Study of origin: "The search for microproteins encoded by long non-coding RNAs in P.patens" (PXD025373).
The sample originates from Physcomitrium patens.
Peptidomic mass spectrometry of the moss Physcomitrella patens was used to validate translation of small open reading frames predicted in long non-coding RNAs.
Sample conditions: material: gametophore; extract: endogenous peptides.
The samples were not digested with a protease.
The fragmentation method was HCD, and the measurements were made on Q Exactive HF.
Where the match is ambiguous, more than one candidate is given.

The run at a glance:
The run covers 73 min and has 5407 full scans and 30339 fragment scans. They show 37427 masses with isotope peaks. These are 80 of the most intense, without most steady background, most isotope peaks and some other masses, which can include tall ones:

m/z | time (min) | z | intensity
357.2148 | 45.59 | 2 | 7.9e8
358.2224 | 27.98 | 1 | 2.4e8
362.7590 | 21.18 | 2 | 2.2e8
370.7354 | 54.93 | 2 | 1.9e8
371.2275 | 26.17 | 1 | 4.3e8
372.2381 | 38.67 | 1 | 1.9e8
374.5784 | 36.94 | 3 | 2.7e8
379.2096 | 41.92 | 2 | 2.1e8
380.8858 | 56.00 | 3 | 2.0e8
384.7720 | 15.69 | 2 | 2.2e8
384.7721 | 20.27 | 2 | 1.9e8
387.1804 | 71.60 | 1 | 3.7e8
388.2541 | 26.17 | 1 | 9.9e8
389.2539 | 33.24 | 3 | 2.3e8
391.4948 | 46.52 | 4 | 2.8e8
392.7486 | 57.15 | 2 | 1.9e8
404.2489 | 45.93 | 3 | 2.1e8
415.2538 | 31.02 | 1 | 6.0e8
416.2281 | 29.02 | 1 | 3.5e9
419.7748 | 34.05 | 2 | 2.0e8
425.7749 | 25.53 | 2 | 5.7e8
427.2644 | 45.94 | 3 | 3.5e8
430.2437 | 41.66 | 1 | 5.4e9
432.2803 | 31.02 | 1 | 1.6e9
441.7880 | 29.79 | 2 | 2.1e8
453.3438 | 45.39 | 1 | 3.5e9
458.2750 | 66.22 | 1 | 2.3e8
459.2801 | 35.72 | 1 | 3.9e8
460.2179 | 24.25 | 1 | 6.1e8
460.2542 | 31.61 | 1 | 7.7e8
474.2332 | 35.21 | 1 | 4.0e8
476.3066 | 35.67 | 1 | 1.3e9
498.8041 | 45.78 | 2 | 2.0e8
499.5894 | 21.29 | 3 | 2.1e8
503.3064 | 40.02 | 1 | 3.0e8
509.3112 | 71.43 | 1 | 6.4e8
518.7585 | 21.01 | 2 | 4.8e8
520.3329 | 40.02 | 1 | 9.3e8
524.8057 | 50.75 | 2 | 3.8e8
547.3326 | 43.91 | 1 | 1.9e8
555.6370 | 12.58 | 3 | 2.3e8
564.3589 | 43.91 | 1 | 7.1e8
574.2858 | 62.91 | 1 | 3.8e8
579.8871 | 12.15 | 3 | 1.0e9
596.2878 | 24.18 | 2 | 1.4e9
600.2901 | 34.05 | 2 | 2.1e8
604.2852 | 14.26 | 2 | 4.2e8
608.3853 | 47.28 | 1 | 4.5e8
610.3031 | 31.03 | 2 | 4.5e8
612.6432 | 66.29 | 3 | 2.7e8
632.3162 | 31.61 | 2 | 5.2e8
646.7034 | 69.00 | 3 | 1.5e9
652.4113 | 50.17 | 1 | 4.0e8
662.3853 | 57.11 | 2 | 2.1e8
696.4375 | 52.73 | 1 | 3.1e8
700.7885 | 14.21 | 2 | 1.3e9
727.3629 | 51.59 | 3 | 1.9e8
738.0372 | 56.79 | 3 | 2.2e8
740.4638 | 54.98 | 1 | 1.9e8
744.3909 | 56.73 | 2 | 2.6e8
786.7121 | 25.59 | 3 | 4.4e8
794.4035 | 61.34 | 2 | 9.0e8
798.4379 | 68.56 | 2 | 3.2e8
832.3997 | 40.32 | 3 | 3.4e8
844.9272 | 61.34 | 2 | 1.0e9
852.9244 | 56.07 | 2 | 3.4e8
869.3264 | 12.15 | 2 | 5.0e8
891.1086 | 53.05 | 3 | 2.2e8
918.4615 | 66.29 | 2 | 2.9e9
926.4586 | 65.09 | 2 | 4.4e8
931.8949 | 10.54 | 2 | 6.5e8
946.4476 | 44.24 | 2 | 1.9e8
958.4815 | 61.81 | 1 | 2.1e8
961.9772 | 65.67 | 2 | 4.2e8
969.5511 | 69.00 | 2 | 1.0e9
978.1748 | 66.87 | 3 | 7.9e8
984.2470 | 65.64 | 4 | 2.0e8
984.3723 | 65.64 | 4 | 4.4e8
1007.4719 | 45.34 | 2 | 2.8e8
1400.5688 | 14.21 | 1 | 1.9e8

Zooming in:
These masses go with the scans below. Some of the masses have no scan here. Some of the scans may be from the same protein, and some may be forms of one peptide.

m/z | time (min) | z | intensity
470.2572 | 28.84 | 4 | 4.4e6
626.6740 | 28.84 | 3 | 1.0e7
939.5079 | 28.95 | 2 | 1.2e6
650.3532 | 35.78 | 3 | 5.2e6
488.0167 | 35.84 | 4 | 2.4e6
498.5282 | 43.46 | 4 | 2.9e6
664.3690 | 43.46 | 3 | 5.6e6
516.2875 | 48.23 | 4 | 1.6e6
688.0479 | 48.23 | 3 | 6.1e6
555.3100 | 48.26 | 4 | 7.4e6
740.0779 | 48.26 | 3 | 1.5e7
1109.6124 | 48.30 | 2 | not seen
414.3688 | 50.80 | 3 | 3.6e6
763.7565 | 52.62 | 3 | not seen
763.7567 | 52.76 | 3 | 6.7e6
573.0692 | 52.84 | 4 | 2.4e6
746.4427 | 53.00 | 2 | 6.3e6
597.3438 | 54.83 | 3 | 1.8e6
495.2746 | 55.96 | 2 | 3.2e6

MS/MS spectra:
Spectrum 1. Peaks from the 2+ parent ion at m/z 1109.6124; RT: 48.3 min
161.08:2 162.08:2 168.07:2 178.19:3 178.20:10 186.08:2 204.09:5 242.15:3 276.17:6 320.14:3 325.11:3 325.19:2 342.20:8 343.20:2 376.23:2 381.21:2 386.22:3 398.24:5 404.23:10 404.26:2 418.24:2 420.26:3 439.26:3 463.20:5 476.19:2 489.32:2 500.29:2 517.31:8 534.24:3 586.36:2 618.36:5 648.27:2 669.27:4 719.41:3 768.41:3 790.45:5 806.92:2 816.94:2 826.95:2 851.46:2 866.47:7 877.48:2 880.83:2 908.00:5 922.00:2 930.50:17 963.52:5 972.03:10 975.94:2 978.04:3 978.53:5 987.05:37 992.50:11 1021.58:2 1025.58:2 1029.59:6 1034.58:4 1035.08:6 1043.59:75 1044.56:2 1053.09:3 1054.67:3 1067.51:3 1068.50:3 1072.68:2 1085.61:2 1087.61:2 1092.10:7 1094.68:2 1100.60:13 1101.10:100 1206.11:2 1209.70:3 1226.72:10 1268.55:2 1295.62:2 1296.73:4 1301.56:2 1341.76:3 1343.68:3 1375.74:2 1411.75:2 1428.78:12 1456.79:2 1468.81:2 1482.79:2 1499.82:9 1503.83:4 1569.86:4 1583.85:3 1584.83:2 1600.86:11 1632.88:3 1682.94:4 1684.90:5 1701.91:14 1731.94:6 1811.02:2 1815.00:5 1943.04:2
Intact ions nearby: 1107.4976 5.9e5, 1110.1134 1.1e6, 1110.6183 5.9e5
First choice: FKQITTASDNLRKEVQLIN
Estimated probability: 0.99
Source protein: Uncharacterized protein (LOC112291799, A0A2K1JIX3)
Peak assignments: 242.15 -> internal QI; 276.17 -> b2; 325.19 -> internal QIT-H2O; 342.20 -> y3-NH3; 343.20 -> internal QIT; 376.23 -> a3; 386.22 -> b3-H2O; 404.23 -> b3; 489.32 -> a4; 500.29 -> b4-NH3; 517.31 -> b4; 586.36 -> y5; 618.36 -> b5; 719.41 -> b6; 790.45 -> b7; 816.94 -> b14++; 851.46 -> y15++; 866.47 -> b15++; 877.48 -> b8; 908.00 -> y16++; 922.00 -> b16-NH3++; 930.50 -> b16++; 963.52 -> y17-NH3++; 972.03 -> y17++; 978.04 -> b17-H2O++; 978.53 -> b17-NH3++; 987.05 -> b17++; 992.50 -> b9; 1034.58 -> b18-H2O++; 1035.08 -> b18-NH3++; 1043.59 -> b18++; 1094.68 -> y9-H2O; 1100.60 -> precursor-H2O++; 1101.10 -> precursor-NH3++; 1209.70 -> y10-NH3; 1226.72 -> y10; 1341.76 -> y11; 1375.74 -> b12; 1411.75 -> y12-NH3; 1428.78 -> y12; 1482.79 -> y13-NH3; 1499.82 -> y13; 1503.83 -> b13; 1600.86 -> y14; 1632.88 -> b14; 1684.90 -> y15-NH3; 1701.91 -> y15; 1731.94 -> b15; 1815.00 -> y16

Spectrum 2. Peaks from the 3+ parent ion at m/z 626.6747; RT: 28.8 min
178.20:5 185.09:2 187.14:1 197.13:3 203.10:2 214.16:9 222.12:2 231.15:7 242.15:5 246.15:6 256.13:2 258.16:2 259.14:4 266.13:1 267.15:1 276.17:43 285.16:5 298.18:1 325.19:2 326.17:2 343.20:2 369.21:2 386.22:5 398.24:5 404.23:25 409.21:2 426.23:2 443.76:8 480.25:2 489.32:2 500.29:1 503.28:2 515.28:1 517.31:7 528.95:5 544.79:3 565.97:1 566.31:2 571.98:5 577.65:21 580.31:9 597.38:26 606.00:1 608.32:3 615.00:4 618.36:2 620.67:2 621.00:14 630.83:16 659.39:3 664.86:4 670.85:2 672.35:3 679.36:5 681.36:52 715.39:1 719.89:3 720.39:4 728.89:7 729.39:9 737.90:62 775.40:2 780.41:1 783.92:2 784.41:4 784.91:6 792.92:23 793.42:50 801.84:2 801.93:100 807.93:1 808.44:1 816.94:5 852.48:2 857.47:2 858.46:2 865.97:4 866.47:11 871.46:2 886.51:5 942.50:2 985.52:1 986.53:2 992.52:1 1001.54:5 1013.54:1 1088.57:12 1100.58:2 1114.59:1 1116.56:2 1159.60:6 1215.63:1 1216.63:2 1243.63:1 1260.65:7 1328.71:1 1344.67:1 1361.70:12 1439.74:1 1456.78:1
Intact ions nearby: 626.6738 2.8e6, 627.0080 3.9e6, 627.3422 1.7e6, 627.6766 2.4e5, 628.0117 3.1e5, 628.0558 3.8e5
Against scan 1, the neutral mass is about 340.21 Da lighter. Shared peaks include scan 1's b2, b3, b4, b5, b14++ and b15++. Shifted by that mass: scan 1's y5 to 246.15 (y2 here), y10 to 886.51 (y7 here), y11 to 1001.54 (y8 here), y12 to 1088.57 (y9 here), y13 to 1159.60 (y10 here).
First choice: FKQITTASDNLRKEVQ
Estimated probability: 0.99
Source protein: Uncharacterized protein (LOC112291799, A0A2K1JIX3)
Peak assignments: 185.09 -> internal TT-H2O; 203.10 -> internal TT; 214.16 -> internal QI-CO; 242.15 -> internal QI; 246.15 -> y2; 258.16 -> b2-H2O; 259.14 -> b2-NH3; 276.17 -> b2; 325.19 -> internal QIT-H2O; 343.20 -> internal QIT; 386.22 -> b3-H2O; 404.23 -> b3; 443.76 -> y7++; 489.32 -> a4; 500.29 -> b4-NH3; 503.28 -> y4; 517.31 -> b4; 544.79 -> y9++; 577.65 -> y15+++; 580.31 -> y10++; 618.36 -> b5; 620.67 -> precursor-H2O+++; 621.00 -> precursor-NH3+++; 630.83 -> y11++; 659.39 -> y5; 672.35 -> y12-H2O++; 679.36 -> b12-H2O++; 681.36 -> y12++; 728.89 -> y13-H2O++; 729.39 -> y13-H2O++ isotope; 737.90 -> y13++; 792.92 -> y14-H2O++; 793.42 -> y14-NH3++; 801.93 -> y14++; 807.93 -> b14-H2O++; 808.44 -> b14-H2O++ isotope; 816.94 -> b14++; 857.47 -> b15-H2O++; 865.97 -> y15++; 866.47 -> b15++; 886.51 -> y7; 1001.54 -> y8; 1088.57 -> y9; 1159.60 -> y10; 1243.63 -> y11-NH3; 1260.65 -> y11; 1344.67 -> y12-NH3; 1361.70 -> y12; 1456.78 -> y13-H2O

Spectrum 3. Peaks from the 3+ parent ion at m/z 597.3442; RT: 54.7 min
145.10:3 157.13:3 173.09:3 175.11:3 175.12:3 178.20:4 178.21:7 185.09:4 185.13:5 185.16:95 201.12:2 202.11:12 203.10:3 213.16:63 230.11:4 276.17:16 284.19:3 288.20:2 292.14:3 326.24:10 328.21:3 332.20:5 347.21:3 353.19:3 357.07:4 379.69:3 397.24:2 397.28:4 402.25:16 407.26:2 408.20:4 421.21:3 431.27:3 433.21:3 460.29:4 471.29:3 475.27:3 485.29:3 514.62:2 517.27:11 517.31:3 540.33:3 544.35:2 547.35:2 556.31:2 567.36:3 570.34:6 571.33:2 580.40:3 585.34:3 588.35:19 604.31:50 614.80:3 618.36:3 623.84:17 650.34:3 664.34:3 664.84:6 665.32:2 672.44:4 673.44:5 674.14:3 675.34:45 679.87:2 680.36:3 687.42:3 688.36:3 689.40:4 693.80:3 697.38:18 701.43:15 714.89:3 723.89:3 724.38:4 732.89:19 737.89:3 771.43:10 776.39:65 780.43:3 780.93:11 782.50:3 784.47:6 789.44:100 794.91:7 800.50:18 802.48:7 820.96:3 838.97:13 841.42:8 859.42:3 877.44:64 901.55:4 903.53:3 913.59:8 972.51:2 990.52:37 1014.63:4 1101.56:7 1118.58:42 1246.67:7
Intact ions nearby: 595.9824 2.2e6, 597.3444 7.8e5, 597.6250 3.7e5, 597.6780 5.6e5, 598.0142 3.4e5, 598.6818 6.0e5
First choice: IVLAFKQITTASDNLR
Estimated probability: 0.99
Source protein: Uncharacterized protein (LOC112291799, A0A2K1JIX3)
Peak assignments: 145.10 -> internal TA-CO; 157.13 -> internal LA-CO; 173.09 -> internal TA; 175.11 -> internal TT-CO; 175.12 -> y1; 185.09 -> internal TT-H2O; 185.13 -> internal LA; 185.16 -> a2; 203.10 -> internal TT; 213.16 -> b2; 276.17 -> internal FK; 288.20 -> y2; 326.24 -> b3; 328.21 -> b6-NH3++; 332.20 -> internal LAF; 347.21 -> internal AFK; 379.69 -> y7-H2O++; 397.28 -> b4; 402.25 -> y3; 431.27 -> internal VLAF; 460.29 -> internal LAFK; 471.29 -> internal KQIT; 475.27 -> internal AFKQ; 517.27 -> y4; 517.31 -> internal FKQI; 544.35 -> b5; 604.31 -> y5; 623.84 -> y11++; 672.44 -> b6; 675.34 -> y6; 697.38 -> y12++; 723.89 -> y13-H2O++; 724.38 -> y13-NH3++; 732.89 -> y13++; 776.39 -> y7; 780.43 -> y14-H2O++; 780.93 -> y14-NH3++; 782.50 -> b7-H2O; 789.44 -> y14++; 800.50 -> b7; 838.97 -> y15++; 859.42 -> y8-H2O; 877.44 -> y8; 913.59 -> b8; 972.51 -> y9-H2O; 990.52 -> y9; 1014.63 -> b9; 1101.56 -> y10-NH3; 1118.58 -> y10; 1246.67 -> y11

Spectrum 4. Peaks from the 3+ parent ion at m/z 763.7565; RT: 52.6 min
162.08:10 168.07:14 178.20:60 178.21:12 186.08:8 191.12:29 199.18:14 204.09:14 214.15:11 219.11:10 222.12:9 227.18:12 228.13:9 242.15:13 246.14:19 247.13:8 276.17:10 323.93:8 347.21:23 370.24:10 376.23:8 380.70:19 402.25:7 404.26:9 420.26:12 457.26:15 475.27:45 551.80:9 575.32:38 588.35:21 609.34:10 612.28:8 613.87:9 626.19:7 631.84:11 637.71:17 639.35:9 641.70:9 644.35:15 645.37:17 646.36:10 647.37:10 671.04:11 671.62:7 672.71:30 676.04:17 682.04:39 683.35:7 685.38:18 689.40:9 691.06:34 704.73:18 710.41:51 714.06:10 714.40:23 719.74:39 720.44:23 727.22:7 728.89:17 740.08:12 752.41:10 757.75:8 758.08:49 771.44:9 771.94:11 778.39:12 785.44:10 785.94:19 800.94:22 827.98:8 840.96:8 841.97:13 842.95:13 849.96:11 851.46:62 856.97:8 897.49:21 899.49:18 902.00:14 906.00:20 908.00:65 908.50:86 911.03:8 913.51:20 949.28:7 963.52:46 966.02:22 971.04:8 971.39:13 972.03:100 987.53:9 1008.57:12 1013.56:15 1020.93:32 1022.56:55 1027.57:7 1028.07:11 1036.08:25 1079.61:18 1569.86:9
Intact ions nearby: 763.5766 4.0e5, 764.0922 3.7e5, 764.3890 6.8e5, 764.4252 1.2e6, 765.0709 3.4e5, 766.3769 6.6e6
Relative to scan 1, this peptide measures about 71.04 Da heavier. Recurring here: scan 1's y15++, y16++ and y17++. Shifted by that mass, divided by the ion's charge: that scan's b2 to 347.21 (b3 here), b3 to 475.27 (b4 here), b4 to 588.35 (b5 here), b5 to 689.40 (b6 here), b15++ to 902.00 (b16++ here).
First choice: AFKQITTASDNLRKEVQLIN
Estimated probability: 0.90
Source protein: Uncharacterized protein (LOC112291799, A0A2K1JIX3)
Peak assignments: 191.12 -> a2; 219.11 -> b2; 228.13 -> y2-H2O; 246.14 -> y2; 347.21 -> b3; 370.24 -> internal KQI; 457.26 -> b4-H2O; 475.27 -> b4; 588.35 -> b5; 613.87 -> y10++; 689.40 -> b6; 691.06 -> y18+++; 740.08 -> y19+++; 757.75 -> precursor-H2O+++; 758.08 -> precursor-NH3+++; 800.94 -> y14++; 842.95 -> y15-NH3++; 851.46 -> y15++; 899.49 -> y16-NH3++; 902.00 -> b16++; 908.00 -> y16++; 908.50 -> y16++ isotope; 963.52 -> y17-NH3++; 966.02 -> b17++; 972.03 -> y17++; 1013.56 -> b18-H2O++; 1022.56 -> b18++; 1027.57 -> y18-NH3++; 1028.07 -> y18-NH3++ isotope; 1036.08 -> y18++

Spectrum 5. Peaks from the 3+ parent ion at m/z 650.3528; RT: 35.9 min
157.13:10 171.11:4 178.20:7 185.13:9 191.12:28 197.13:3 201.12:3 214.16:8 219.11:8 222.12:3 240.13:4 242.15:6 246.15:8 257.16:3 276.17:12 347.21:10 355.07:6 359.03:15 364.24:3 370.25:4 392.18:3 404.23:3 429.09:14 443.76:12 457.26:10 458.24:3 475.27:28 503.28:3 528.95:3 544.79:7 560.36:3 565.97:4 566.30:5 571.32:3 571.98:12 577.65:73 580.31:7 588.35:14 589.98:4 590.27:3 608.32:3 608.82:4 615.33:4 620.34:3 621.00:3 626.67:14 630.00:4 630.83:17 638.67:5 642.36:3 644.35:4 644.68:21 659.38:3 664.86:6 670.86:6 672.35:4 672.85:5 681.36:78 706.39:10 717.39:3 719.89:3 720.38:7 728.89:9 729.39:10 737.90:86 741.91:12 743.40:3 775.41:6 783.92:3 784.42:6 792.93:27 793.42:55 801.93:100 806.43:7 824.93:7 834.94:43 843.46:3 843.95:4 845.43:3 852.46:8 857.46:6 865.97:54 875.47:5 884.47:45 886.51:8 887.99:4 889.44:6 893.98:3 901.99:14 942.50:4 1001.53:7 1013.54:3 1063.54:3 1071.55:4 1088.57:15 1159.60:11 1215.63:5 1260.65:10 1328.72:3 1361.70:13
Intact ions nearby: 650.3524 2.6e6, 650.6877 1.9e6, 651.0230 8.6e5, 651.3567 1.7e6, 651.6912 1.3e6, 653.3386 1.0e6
Compared with scan 2, this peptide measures about 71.03 Da heavier. Recurring here: that scan's y11, y11++, y12, y12++, y13++, y14++, y15++ and y15+++. Shifted by that mass, divided by the ion's charge: that scan's b2 to 347.21 (b3 here), b3 to 475.27 (b4 here), b4 to 588.35 (b5 here), b14++ to 852.46 (b15++ here), b15++ to 901.99 (b16++ here).
First choice: AFKQITTASDNLRKEVQ
Estimated probability: 0.99
Source protein: Uncharacterized protein (LOC112291799, A0A2K1JIX3)
Peak assignments: 191.12 -> a2; 214.16 -> internal QI-CO; 219.11 -> b2; 242.15 -> internal QI; 246.15 -> y2; 257.16 -> internal KQ; 276.17 -> internal FK; 347.21 -> b3; 370.25 -> internal KQI; 404.23 -> internal FKQ; 443.76 -> y7++; 457.26 -> b4-H2O; 458.24 -> b4-NH3; 475.27 -> b4; 503.28 -> y4; 544.79 -> y9++; 560.36 -> a5; 571.32 -> b5-NH3; 577.65 -> y15+++; 580.31 -> y10++; 588.35 -> b5; 626.67 -> y16+++; 630.83 -> y11++; 642.36 -> y5-NH3; 644.35 -> precursor-H2O+++; 644.68 -> precursor-NH3+++; 659.38 -> y5; 672.35 -> y12-H2O++; 672.85 -> y12-NH3++; 681.36 -> y12++; 728.89 -> y13-H2O++; 729.39 -> y13-H2O++ isotope; 737.90 -> y13++; 792.93 -> y14-H2O++; 793.42 -> y14-NH3++; 801.93 -> y14++; 843.95 -> b15-NH3++; 852.46 -> b15++; 857.46 -> y15-NH3++; 865.97 -> y15++; 886.51 -> y7; 901.99 -> b16++; 1001.53 -> y8; 1063.54 -> b10; 1071.55 -> y9-NH3; 1088.57 -> y9; 1159.60 -> y10; 1260.65 -> y11; 1361.70 -> y12

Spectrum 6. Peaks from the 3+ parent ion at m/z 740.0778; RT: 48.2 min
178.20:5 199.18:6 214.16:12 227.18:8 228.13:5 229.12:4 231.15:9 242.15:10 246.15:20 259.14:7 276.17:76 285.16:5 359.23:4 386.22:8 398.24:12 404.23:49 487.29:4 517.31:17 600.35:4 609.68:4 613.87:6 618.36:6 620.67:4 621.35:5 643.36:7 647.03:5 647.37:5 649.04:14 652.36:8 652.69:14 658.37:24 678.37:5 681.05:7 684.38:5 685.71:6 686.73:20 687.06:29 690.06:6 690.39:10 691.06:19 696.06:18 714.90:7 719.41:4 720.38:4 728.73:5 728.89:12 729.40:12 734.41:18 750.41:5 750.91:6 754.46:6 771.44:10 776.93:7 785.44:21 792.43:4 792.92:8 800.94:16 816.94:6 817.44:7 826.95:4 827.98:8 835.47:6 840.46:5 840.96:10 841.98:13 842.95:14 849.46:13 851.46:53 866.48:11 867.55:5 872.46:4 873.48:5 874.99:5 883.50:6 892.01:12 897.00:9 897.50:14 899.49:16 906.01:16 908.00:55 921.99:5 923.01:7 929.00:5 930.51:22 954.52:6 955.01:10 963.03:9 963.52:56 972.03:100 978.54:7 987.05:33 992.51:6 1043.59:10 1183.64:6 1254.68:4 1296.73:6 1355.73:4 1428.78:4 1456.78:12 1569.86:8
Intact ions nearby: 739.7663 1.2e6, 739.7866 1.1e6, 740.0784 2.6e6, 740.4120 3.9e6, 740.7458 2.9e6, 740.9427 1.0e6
Same neutral mass as scan 1, at another charge and at about the same time. Recurring here: that scan's b15++, b16++, b17++, b18++, y12, y15++, y16++ and y17++.
First choice: FKQITTASDNLRKEVQLIN
Estimated probability: 0.99
Source protein: Uncharacterized protein (LOC112291799, A0A2K1JIX3)
Peak assignments: 199.18 -> internal LI-CO; 214.16 -> internal QI-CO; 227.18 -> internal LI; 228.13 -> y2-H2O; 229.12 -> y2-NH3; 242.15 -> internal QI; 246.15 -> y2; 259.14 -> b2-NH3; 276.17 -> b2; 359.23 -> y3; 386.22 -> b3-H2O; 404.23 -> b3; 487.29 -> y4; 517.31 -> b4; 600.35 -> b5-H2O; 613.87 -> y10++; 618.36 -> b5; 691.06 -> y18+++; 714.90 -> y12++; 719.41 -> b6; 734.41 -> precursor-NH3+++; 750.41 -> y13++; 750.91 -> y13++ isotope; 792.43 -> y14-NH3++; 800.94 -> y14++; 816.94 -> b14++; 817.44 -> b14++ isotope; 842.95 -> y15-NH3++; 851.46 -> y15++; 866.48 -> b15++; 899.49 -> y16-NH3++; 908.00 -> y16++; 921.99 -> b16-NH3++; 930.51 -> b16++; 963.03 -> y17-H2O++; 963.52 -> y17-NH3++; 972.03 -> y17++; 978.54 -> b17-NH3++; 987.05 -> b17++; 992.51 -> b9; 1043.59 -> b18++; 1428.78 -> y12

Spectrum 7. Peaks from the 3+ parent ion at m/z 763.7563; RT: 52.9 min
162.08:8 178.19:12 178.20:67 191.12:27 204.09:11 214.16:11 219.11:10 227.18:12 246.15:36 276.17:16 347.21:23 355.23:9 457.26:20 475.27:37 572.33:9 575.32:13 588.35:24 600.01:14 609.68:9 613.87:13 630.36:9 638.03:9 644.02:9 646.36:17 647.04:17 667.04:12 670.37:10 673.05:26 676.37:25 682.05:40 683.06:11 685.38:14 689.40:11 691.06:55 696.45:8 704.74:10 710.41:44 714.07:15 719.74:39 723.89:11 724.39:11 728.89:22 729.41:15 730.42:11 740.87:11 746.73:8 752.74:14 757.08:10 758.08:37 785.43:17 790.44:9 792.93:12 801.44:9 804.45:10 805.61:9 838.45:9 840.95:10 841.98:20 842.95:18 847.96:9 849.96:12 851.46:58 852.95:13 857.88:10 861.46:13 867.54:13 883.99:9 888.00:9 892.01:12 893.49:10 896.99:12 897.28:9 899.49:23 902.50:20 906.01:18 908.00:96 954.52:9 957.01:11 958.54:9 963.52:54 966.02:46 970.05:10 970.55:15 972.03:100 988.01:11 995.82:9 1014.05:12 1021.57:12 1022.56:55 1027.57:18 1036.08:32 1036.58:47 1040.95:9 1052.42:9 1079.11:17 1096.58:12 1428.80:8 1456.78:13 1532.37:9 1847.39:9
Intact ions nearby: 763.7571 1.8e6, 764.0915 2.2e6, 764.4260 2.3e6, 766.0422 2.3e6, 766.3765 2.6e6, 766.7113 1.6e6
The same precursor as scan 4 and at about the same time. Shared peaks include scan 4's b18++, y2, y10++, y15++, y16++, y17++, y18++ and y18+++.
First choice: AFKQITTASDNLRKEVQLIN
Estimated probability: 0.99
Source protein: Uncharacterized protein (LOC112291799, A0A2K1JIX3)
Peak assignments: 191.12 -> a2; 219.11 -> b2; 227.18 -> internal LI; 246.15 -> y2; 276.17 -> internal FK; 347.21 -> b3; 355.23 -> internal QLI; 457.26 -> b4-H2O; 475.27 -> b4; 588.35 -> b5; 613.87 -> y10++; 689.40 -> b6; 691.06 -> y18+++; 723.89 -> b13++; 724.39 -> b13++ isotope; 758.08 -> precursor-NH3+++; 790.44 -> b7; 842.95 -> y15-NH3++; 851.46 -> y15++; 899.49 -> y16-NH3++; 908.00 -> y16++; 957.01 -> b17-H2O++; 963.52 -> y17-NH3++; 966.02 -> b17++; 972.03 -> y17++; 1014.05 -> b18-NH3++; 1022.56 -> b18++; 1027.57 -> y18-NH3++; 1036.08 -> y18++; 1036.58 -> y18++ isotope; 1079.11 -> b19++

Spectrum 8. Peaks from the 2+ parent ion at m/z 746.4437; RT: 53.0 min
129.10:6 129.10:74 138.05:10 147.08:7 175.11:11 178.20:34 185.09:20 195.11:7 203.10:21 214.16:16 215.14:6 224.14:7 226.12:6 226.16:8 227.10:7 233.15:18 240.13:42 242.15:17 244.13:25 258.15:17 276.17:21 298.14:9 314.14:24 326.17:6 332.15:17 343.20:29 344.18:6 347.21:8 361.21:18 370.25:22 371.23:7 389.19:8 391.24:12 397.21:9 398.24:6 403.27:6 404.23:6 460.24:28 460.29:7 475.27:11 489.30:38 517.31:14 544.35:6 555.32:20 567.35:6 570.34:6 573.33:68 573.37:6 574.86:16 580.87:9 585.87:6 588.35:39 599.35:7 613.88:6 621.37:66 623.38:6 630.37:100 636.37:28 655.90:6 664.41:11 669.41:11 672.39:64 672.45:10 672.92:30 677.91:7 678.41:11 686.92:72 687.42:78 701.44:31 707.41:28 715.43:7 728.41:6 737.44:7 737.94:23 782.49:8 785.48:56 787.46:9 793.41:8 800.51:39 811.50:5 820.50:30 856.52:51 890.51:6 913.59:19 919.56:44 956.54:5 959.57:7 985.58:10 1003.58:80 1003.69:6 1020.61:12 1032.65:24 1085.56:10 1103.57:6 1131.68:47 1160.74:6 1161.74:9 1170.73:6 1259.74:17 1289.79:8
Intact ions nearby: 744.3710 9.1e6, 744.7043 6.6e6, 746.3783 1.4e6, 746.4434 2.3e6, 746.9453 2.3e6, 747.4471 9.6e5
First choice: TTEKIVLAFKQIT
Estimated probability: 0.99
Source protein: Uncharacterized protein (LOC112291799, A0A2K1JIX3)
Peak assignments: 175.11 -> a2; 185.09 -> b2-H2O; 203.10 -> b2; 214.16 -> internal QI-CO; 215.14 -> y2-H2O; 233.15 -> y2; 240.13 -> internal EK-H2O; 242.15 -> internal QI; 258.15 -> internal EK; 276.17 -> internal FK; 314.14 -> b3-H2O; 332.15 -> b3; 343.20 -> y3-H2O; 344.18 -> y3-NH3; 347.21 -> internal AFK; 361.21 -> y3; 370.25 -> internal KQI; 371.23 -> internal EKI; 404.23 -> internal FKQ; 460.24 -> b4; 460.29 -> internal LAFK; 475.27 -> internal AFKQ; 489.30 -> y4; 517.31 -> internal FKQI; 555.32 -> b5-H2O; 573.33 -> b5; 580.87 -> y10++; 621.37 -> b11-H2O++; 630.37 -> b11++; 636.37 -> y5; 672.39 -> b6; 677.91 -> b12-H2O++; 678.41 -> b12-H2O++ isotope; 686.92 -> b12++; 687.42 -> b12++ isotope; 707.41 -> y6; 737.44 -> precursor-H2O++; 737.94 -> precursor-NH3++; 785.48 -> b7; 820.50 -> y7; 856.52 -> b8; 919.56 -> y8; 985.58 -> b9-H2O; 1003.58 -> b9; 1032.65 -> y9; 1131.68 -> b10; 1160.74 -> y10; 1259.74 -> b11; 1289.79 -> y11

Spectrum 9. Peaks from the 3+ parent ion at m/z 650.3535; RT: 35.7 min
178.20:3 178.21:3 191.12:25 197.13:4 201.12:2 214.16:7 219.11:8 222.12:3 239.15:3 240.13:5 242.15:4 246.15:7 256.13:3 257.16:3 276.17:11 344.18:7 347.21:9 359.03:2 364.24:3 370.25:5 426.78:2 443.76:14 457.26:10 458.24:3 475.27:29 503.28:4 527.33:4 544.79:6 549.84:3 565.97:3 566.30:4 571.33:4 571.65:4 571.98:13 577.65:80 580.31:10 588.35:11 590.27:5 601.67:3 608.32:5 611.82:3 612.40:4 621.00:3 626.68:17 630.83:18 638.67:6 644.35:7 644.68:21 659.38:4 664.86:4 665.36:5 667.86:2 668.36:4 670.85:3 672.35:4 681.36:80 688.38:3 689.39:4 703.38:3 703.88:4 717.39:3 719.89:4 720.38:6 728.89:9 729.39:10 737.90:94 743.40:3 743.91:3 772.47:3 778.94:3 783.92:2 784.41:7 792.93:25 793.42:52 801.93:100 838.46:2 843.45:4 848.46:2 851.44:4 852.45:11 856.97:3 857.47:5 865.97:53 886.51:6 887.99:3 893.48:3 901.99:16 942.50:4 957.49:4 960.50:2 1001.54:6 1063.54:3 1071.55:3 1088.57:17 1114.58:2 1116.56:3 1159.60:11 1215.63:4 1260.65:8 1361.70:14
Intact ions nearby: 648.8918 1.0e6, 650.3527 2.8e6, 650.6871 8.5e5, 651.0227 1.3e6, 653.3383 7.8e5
The same precursor as scan 5 and at about the same time. Recurring here: scan 5's y11++, y12, y12++, y13++, y14++, y15++, y15+++ and y16+++.
First choice: AFKQITTASDNLRKEVQ
Estimated probability: 0.99
Source protein: Uncharacterized protein (LOC112291799, A0A2K1JIX3)
Peak assignments: 191.12 -> a2; 214.16 -> internal QI-CO; 219.11 -> b2; 242.15 -> internal QI; 246.15 -> y2; 257.16 -> internal KQ; 276.17 -> internal FK; 347.21 -> b3; 370.25 -> internal KQI; 443.76 -> y7++; 457.26 -> b4-H2O; 458.24 -> b4-NH3; 475.27 -> b4; 503.28 -> y4; 527.33 -> internal LRKE; 544.79 -> y9++; 571.33 -> b5-NH3; 577.65 -> y15+++; 580.31 -> y10++; 588.35 -> b5; 626.68 -> y16+++; 630.83 -> y11++; 644.35 -> precursor-H2O+++; 644.68 -> precursor-NH3+++; 659.38 -> y5; 672.35 -> y12-H2O++; 681.36 -> y12++; 689.39 -> b6; 728.89 -> y13-H2O++; 729.39 -> y13-H2O++ isotope; 737.90 -> y13++; 772.47 -> y6; 792.93 -> y14-H2O++; 793.42 -> y14-NH3++; 801.93 -> y14++; 843.45 -> b15-H2O++; 852.45 -> b15++; 856.97 -> y15-H2O++; 857.47 -> y15-NH3++; 865.97 -> y15++; 886.51 -> y7; 893.48 -> b16-NH3++; 901.99 -> b16++; 1001.54 -> y8; 1063.54 -> b10; 1071.55 -> y9-NH3; 1088.57 -> y9; 1159.60 -> y10; 1260.65 -> y11; 1361.70 -> y12

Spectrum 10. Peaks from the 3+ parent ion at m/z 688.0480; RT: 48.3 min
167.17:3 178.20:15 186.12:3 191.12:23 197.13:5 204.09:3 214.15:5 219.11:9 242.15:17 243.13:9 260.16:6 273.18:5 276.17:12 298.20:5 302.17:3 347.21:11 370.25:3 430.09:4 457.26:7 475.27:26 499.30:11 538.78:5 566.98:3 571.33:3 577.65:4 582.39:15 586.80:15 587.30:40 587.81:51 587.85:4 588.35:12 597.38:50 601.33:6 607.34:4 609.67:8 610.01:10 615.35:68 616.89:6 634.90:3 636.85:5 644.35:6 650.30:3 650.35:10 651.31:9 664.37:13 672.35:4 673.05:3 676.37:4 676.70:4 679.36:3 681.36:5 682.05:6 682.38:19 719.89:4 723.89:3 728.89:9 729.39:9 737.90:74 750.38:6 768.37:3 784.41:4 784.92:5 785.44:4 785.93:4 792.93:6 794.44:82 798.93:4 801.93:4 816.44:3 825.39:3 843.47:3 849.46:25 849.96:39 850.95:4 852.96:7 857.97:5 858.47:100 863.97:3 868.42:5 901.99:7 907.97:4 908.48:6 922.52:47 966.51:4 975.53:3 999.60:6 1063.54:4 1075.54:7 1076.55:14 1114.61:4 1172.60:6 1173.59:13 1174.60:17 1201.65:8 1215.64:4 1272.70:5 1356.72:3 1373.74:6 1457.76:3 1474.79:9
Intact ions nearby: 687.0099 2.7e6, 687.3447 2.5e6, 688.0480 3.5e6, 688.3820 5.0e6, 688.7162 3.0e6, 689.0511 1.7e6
Against scan 9, the neutral mass is about 113.08 Da heavier. Recurring here: that scan's b2, b3, b4, b5, b10 and b16++. Shifted by that mass, divided by the ion's charge: that scan's y7 to 999.60 (y8 here), y8 to 1114.61 (y9 here), y9 to 1201.65 (y10 here), y9++ to 601.33 (y10++ here), y10 to 1272.70 (y11 here).
First choice: AFKQITTASDNLRKEVQL
Estimated probability: 0.99
Source protein: Uncharacterized protein (LOC112291799, A0A2K1JIX3)
Peak assignments: 191.12 -> a2; 219.11 -> b2; 242.15 -> y2-H2O; 243.13 -> y2-NH3; 260.16 -> y2; 276.17 -> internal FK; 347.21 -> b3; 370.25 -> internal KQI; 457.26 -> b4-H2O; 475.27 -> b4; 571.33 -> b5-NH3; 588.35 -> b5; 601.33 -> y10++; 615.35 -> y16+++; 636.85 -> y11++; 664.37 -> y17+++; 682.05 -> precursor-H2O+++; 682.38 -> precursor-NH3+++; 723.89 -> b13++; 728.89 -> y13-H2O++; 729.39 -> y13-H2O++ isotope; 737.90 -> y13++; 785.44 -> y14-H2O++; 785.93 -> y14-NH3++; 794.44 -> y14++; 843.47 -> b8-H2O; 849.46 -> y15-H2O++; 849.96 -> y15-NH3++; 858.47 -> y15++; 901.99 -> b16++; 922.52 -> y16++; 999.60 -> y8; 1063.54 -> b10; 1114.61 -> y9; 1201.65 -> y10; 1272.70 -> y11; 1356.72 -> y12-NH3; 1373.74 -> y12; 1457.76 -> y13-NH3; 1474.79 -> y13

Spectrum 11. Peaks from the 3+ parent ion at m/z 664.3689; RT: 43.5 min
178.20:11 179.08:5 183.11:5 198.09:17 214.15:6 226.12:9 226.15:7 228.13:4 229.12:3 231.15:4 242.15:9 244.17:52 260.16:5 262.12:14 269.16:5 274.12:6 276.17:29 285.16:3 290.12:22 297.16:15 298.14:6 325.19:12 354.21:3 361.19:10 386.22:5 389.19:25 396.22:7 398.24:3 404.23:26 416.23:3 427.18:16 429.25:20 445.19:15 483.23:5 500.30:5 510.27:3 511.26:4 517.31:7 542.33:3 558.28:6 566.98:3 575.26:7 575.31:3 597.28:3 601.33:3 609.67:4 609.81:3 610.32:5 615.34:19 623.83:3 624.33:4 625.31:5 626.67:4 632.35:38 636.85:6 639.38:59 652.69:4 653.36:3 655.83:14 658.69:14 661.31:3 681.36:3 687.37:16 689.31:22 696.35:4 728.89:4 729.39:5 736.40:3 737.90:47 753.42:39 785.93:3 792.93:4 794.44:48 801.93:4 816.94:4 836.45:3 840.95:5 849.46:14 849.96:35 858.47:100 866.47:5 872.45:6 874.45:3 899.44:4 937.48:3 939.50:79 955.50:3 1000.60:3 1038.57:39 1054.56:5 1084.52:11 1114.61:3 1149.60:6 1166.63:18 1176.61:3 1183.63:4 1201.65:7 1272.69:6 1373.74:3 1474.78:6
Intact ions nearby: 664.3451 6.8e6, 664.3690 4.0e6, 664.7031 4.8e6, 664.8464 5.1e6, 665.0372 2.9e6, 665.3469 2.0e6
Against scan 10, this peptide measures about 71.04 Da lighter. Recurring here: that scan's y11, y11++, y12, y13, y13++, y14++, y15++ and y16+++. Moved by the same mass, divided by the ion's charge: that scan's b3 to 276.17 (b2 here), b4 to 404.23 (b3 here), b5 to 517.31 (b4 here), b16++ to 866.47 (b15++ here).
First choice: FKQITTASDNLRKEVQL
Estimated probability: 0.99
Source protein: Uncharacterized protein (LOC112291799, A0A2K1JIX3)
Peak assignments: 242.15 -> y2-H2O; 260.16 -> y2; 276.17 -> b2; 386.22 -> b3-H2O; 404.23 -> b3; 500.30 -> y8++; 517.31 -> b4; 601.33 -> y10++; 610.32 -> b11++; 615.34 -> y16+++; 636.85 -> y11++; 658.69 -> precursor-NH3+++; 687.37 -> y12++; 728.89 -> y13-H2O++; 729.39 -> y13-H2O++ isotope; 737.90 -> y13++; 785.93 -> y14-NH3++; 794.44 -> y14++; 816.94 -> b14++; 849.46 -> y15-H2O++; 849.96 -> y15-NH3++; 858.47 -> y15++; 866.47 -> b15++; 1201.65 -> y10; 1272.69 -> y11; 1373.74 -> y12; 1474.78 -> y13

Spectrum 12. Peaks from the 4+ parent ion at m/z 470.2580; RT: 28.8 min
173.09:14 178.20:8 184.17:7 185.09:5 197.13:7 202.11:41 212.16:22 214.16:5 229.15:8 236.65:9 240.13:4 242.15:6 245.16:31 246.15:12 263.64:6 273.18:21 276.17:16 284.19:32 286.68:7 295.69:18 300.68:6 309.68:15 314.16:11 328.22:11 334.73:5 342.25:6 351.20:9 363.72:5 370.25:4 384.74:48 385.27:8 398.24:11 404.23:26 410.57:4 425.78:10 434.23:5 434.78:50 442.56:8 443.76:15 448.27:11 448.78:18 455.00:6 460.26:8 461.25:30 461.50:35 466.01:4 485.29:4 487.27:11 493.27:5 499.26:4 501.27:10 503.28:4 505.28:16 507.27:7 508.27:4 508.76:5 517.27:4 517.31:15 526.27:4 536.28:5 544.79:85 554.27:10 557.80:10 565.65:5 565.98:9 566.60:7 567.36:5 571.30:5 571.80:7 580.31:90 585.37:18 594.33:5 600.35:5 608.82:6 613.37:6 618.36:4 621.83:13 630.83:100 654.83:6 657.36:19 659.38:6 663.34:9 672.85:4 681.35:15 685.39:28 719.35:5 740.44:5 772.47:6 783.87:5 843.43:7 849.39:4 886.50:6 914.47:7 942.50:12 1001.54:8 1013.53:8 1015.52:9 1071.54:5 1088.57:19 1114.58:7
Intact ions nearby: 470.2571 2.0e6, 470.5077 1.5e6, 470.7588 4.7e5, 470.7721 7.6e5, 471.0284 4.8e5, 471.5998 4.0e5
The same neutral mass as scan 2, at another charge and at about the same time. The peaks in common include scan 2's y5, y7++, y8, y9, y9++, y10++, y11++ and y12++.
First choice: FKQITTASDNLRKEVQ
Estimated probability: 0.99
Source protein: Uncharacterized protein (LOC112291799, A0A2K1JIX3)
Peak assignments: 246.15 -> y2; 276.17 -> b2; 300.68 -> b5-H2O++; 309.68 -> b5++; 351.20 -> b6-H2O++; 370.25 -> internal KQI; 404.23 -> b3; 443.76 -> y7++; 501.27 -> y8++; 503.28 -> y4; 517.31 -> b4; 536.28 -> y9-NH3++; 544.79 -> y9++; 571.30 -> y10-H2O++; 571.80 -> y10-NH3++; 580.31 -> y10++; 600.35 -> b5-H2O; 618.36 -> b5; 621.83 -> y11-H2O++; 630.83 -> y11++; 659.38 -> y5; 672.85 -> y12-NH3++; 681.35 -> y12++; 772.47 -> y6; 1001.54 -> y8; 1071.54 -> y9-NH3; 1088.57 -> y9

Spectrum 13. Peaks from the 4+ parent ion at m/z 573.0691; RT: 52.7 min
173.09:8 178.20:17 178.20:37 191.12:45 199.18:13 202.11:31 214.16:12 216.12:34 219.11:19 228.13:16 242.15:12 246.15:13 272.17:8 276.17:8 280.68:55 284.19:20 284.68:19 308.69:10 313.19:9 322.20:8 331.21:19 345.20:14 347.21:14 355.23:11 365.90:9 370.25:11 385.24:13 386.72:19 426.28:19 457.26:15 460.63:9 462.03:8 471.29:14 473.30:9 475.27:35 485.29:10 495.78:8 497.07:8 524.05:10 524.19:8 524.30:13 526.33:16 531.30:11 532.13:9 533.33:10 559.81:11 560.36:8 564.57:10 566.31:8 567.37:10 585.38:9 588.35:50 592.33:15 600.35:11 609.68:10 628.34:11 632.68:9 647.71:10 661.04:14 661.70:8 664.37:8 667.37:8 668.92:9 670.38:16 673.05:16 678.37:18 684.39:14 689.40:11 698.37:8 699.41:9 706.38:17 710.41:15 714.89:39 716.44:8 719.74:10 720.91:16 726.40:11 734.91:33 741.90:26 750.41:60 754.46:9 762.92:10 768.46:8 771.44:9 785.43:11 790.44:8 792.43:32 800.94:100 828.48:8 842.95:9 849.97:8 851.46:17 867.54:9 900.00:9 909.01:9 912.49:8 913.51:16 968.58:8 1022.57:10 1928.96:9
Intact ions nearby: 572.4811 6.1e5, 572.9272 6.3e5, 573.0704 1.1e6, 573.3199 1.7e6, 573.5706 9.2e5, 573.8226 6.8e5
Same neutral mass as scan 7, in a different charge state and at about the same time. Shared peaks include that scan's b3, b4, b5, b6, b7, b18++, y2 and y15++.
First choice: AFKQITTASDNLRKEVQLIN
Estimated probability: 0.90
Source protein: Uncharacterized protein (LOC112291799, A0A2K1JIX3)
Peak assignments: 191.12 -> a2; 219.11 -> b2; 228.13 -> y2-H2O; 246.15 -> y2; 345.20 -> b6++; 347.21 -> b3; 355.23 -> internal QLI; 370.25 -> internal KQI; 386.72 -> b7-H2O++; 457.26 -> b4-H2O; 471.29 -> internal KQIT; 475.27 -> b4; 560.36 -> a5; 588.35 -> b5; 689.40 -> b6; 698.37 -> y6-NH3; 706.38 -> y12-NH3++; 714.89 -> y12++; 719.74 -> b19+++; 741.90 -> y13-NH3++; 750.41 -> y13++; 790.44 -> b7; 792.43 -> y14-NH3++; 800.94 -> y14++; 842.95 -> y15-NH3++; 851.46 -> y15++; 1022.57 -> b18++

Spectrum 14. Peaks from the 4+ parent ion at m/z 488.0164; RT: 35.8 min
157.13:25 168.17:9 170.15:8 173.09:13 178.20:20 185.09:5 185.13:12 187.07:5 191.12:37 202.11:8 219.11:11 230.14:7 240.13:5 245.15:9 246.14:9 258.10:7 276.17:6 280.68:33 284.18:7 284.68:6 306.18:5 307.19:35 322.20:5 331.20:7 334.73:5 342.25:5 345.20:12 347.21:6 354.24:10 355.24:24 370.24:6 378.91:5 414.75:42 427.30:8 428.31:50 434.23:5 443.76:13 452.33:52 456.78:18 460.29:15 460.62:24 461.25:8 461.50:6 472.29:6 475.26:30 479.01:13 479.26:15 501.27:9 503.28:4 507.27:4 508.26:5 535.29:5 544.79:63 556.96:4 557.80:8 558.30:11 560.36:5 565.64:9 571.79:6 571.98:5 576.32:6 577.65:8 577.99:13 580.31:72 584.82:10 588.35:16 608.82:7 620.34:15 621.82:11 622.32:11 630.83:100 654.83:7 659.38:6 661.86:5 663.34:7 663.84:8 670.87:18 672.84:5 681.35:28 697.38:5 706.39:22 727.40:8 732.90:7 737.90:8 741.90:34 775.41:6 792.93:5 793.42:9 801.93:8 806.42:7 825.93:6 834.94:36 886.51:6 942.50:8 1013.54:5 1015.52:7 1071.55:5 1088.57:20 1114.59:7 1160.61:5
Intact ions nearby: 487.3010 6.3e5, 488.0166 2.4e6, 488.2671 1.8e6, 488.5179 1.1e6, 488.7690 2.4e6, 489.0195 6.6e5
The same neutral mass as scan 5, at another charge and at about the same time. Recurring here: scan 5's y9, y9++, y10++, y11++, y12++, y13++, y14++ and y15+++.
First choice: AFKQITTASDNLRKEVQ
Estimated probability: 0.99
Source protein: Uncharacterized protein (LOC112291799, A0A2K1JIX3)
Peak assignments: 191.12 -> a2; 219.11 -> b2; 246.14 -> y2; 345.20 -> b6++; 347.21 -> b3; 370.24 -> internal KQI; 443.76 -> y7++; 475.26 -> b4; 501.27 -> y8++; 503.28 -> y4; 544.79 -> y9++; 560.36 -> a5; 571.79 -> y10-NH3++; 577.65 -> y15+++; 577.99 -> y15+++ isotope; 580.31 -> y10++; 588.35 -> b5; 621.82 -> y11-H2O++; 622.32 -> y11-NH3++; 630.83 -> y11++; 659.38 -> y5; 672.84 -> y12-NH3++; 681.35 -> y12++; 737.90 -> y13++; 793.42 -> y14-NH3++; 801.93 -> y14++; 886.51 -> y7; 1071.55 -> y9-NH3; 1088.57 -> y9

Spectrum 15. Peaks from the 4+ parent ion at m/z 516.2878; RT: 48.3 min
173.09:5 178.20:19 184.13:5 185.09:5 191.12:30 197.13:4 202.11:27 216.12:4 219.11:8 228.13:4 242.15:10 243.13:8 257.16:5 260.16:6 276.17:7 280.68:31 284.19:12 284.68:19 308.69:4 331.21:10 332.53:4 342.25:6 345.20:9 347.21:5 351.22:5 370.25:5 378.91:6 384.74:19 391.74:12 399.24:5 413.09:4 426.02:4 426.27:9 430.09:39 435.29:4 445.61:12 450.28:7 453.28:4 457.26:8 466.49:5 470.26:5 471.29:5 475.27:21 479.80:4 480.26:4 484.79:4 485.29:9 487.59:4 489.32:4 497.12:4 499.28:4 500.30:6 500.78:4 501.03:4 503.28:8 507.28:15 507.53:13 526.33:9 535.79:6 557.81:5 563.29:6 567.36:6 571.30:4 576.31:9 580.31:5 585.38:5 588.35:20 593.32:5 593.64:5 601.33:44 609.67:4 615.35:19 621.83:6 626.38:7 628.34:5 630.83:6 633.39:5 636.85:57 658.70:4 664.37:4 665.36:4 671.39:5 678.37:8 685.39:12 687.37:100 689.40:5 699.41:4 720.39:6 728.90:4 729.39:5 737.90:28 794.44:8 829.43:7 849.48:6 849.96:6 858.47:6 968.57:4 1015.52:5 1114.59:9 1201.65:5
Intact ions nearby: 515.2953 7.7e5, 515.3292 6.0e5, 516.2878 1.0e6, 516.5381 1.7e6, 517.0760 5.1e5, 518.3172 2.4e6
Same neutral mass as scan 10, in a different charge state and at about the same time. Recurring here: that scan's y10, y10++, y11++, y13++, y14++, y15++, y16+++ and y17+++.
First choice: AFKQITTASDNLRKEVQL
Estimated probability: 0.99
Source protein: Uncharacterized protein (LOC112291799, A0A2K1JIX3)
Peak assignments: 173.09 -> internal TA; 191.12 -> a2; 219.11 -> b2; 228.13 -> internal NL; 242.15 -> y2-H2O; 243.13 -> y2-NH3; 257.16 -> internal KQ; 260.16 -> y2; 276.17 -> internal FK; 345.20 -> b6++; 347.21 -> b3; 370.25 -> internal KQI; 457.26 -> b4-H2O; 470.26 -> y4-H2O; 471.29 -> internal KQIT; 475.27 -> b4; 500.30 -> y8++; 588.35 -> b5; 601.33 -> y10++; 615.35 -> y16+++; 628.34 -> y11-NH3++; 636.85 -> y11++; 664.37 -> y17+++; 671.39 -> b6-H2O; 678.37 -> y12-H2O++; 687.37 -> y12++; 689.40 -> b6; 728.90 -> y13-H2O++; 729.39 -> y13-NH3++; 737.90 -> y13++; 794.44 -> y14++; 849.96 -> y15-NH3++; 858.47 -> y15++; 1201.65 -> y10

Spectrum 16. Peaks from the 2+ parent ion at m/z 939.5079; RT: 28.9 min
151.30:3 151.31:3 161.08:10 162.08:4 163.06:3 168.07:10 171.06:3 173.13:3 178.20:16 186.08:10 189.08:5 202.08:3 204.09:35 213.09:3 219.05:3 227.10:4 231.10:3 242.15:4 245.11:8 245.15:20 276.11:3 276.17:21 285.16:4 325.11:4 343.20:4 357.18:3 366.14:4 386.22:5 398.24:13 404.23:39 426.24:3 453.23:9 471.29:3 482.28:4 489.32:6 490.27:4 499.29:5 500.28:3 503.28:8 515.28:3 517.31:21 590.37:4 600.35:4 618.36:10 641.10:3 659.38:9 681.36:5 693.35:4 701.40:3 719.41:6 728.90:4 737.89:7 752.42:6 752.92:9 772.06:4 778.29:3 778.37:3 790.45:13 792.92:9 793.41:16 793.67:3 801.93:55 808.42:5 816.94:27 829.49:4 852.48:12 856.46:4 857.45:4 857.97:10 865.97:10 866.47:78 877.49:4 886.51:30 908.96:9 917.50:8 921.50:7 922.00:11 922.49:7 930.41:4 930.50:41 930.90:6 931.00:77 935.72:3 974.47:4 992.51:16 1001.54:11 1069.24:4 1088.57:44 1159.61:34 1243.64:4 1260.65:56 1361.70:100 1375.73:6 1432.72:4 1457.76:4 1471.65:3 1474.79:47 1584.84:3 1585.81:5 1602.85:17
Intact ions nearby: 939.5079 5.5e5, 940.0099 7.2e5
The same neutral mass as scan 2, at another charge and at about the same time. Shared peaks include that scan's y9, y10, y11, y12, y12++, y13++, y14++ and y15++.
First choice: FKQITTASDNLRKEVQ
Estimated probability: 0.99
Source protein: Uncharacterized protein (LOC112291799, A0A2K1JIX3)
Peak assignments: 242.15 -> internal QI; 276.17 -> b2; 343.20 -> internal QIT; 357.18 -> y3-H2O; 386.22 -> b3-H2O; 404.23 -> b3; 471.29 -> internal KQIT; 489.32 -> a4; 500.28 -> b4-NH3; 503.28 -> y4; 517.31 -> b4; 590.37 -> a5; 600.35 -> b5-H2O; 618.36 -> b5; 659.38 -> y5; 681.36 -> y12++; 701.40 -> b6-H2O; 719.41 -> b6; 728.90 -> y13-H2O++; 737.89 -> y13++; 752.42 -> b13++; 752.92 -> b13++ isotope; 790.45 -> b7; 792.92 -> y14-H2O++; 793.41 -> y14-NH3++; 801.93 -> y14++; 808.42 -> b14-NH3++; 816.94 -> b14++; 857.97 -> b15-NH3++; 865.97 -> y15++; 866.47 -> b15++; 886.51 -> y7; 930.50 -> precursor-H2O++; 931.00 -> precursor-NH3++; 992.51 -> b9; 1001.54 -> y8; 1088.57 -> y9; 1159.61 -> y10; 1260.65 -> y11; 1361.70 -> y12; 1375.73 -> b12; 1457.76 -> y13-NH3; 1474.79 -> y13; 1584.84 -> y14-H2O; 1585.81 -> y14-NH3; 1602.85 -> y14

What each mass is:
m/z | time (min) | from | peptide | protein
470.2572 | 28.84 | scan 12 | FKQITTASDNLRKEVQ | Uncharacterized protein (A0A2K1JIX3)
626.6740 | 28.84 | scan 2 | FKQITTASDNLRKEVQ | Uncharacterized protein (A0A2K1JIX3)
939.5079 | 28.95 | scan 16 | FKQITTASDNLRKEVQ | Uncharacterized protein (A0A2K1JIX3)
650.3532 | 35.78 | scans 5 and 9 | AFKQITTASDNLRKEVQ | Uncharacterized protein (A0A2K1JIX3)
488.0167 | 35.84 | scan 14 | AFKQITTASDNLRKEVQ | Uncharacterized protein (A0A2K1JIX3)
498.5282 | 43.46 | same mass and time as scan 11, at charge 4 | FKQITTASDNLRKEVQL | Uncharacterized protein (A0A2K1JIX3)
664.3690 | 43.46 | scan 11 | FKQITTASDNLRKEVQL | Uncharacterized protein (A0A2K1JIX3)
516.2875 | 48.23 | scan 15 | AFKQITTASDNLRKEVQL | Uncharacterized protein (A0A2K1JIX3)
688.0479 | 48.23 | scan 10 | AFKQITTASDNLRKEVQL | Uncharacterized protein (A0A2K1JIX3)
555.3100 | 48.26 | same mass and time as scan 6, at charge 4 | FKQITTASDNLRKEVQLIN | Uncharacterized protein (A0A2K1JIX3)
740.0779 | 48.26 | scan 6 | FKQITTASDNLRKEVQLIN | Uncharacterized protein (A0A2K1JIX3)
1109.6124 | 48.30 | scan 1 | FKQITTASDNLRKEVQLIN | Uncharacterized protein (A0A2K1JIX3)
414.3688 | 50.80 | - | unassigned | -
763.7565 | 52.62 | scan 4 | AFKQITTASDNLRKEVQLIN | Uncharacterized protein (A0A2K1JIX3)
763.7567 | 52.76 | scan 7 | AFKQITTASDNLRKEVQLIN | Uncharacterized protein (A0A2K1JIX3)
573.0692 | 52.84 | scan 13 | AFKQITTASDNLRKEVQLIN | Uncharacterized protein (A0A2K1JIX3)
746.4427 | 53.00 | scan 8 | TTEKIVLAFKQIT | Uncharacterized protein (A0A2K1JIX3)
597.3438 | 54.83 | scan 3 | IVLAFKQITTASDNLR | Uncharacterized protein (A0A2K1JIX3)
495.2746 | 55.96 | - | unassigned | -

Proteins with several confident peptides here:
- Scans 1, 2, 3, 4, 5, 6, 7, 8, 9, 10, 11, 12, 13, 14, 15 and 16: 8 peptides of Uncharacterized protein (LOC112291799, A0A2K1JIX3). These scans cover residues 198-224 of its 543 residues.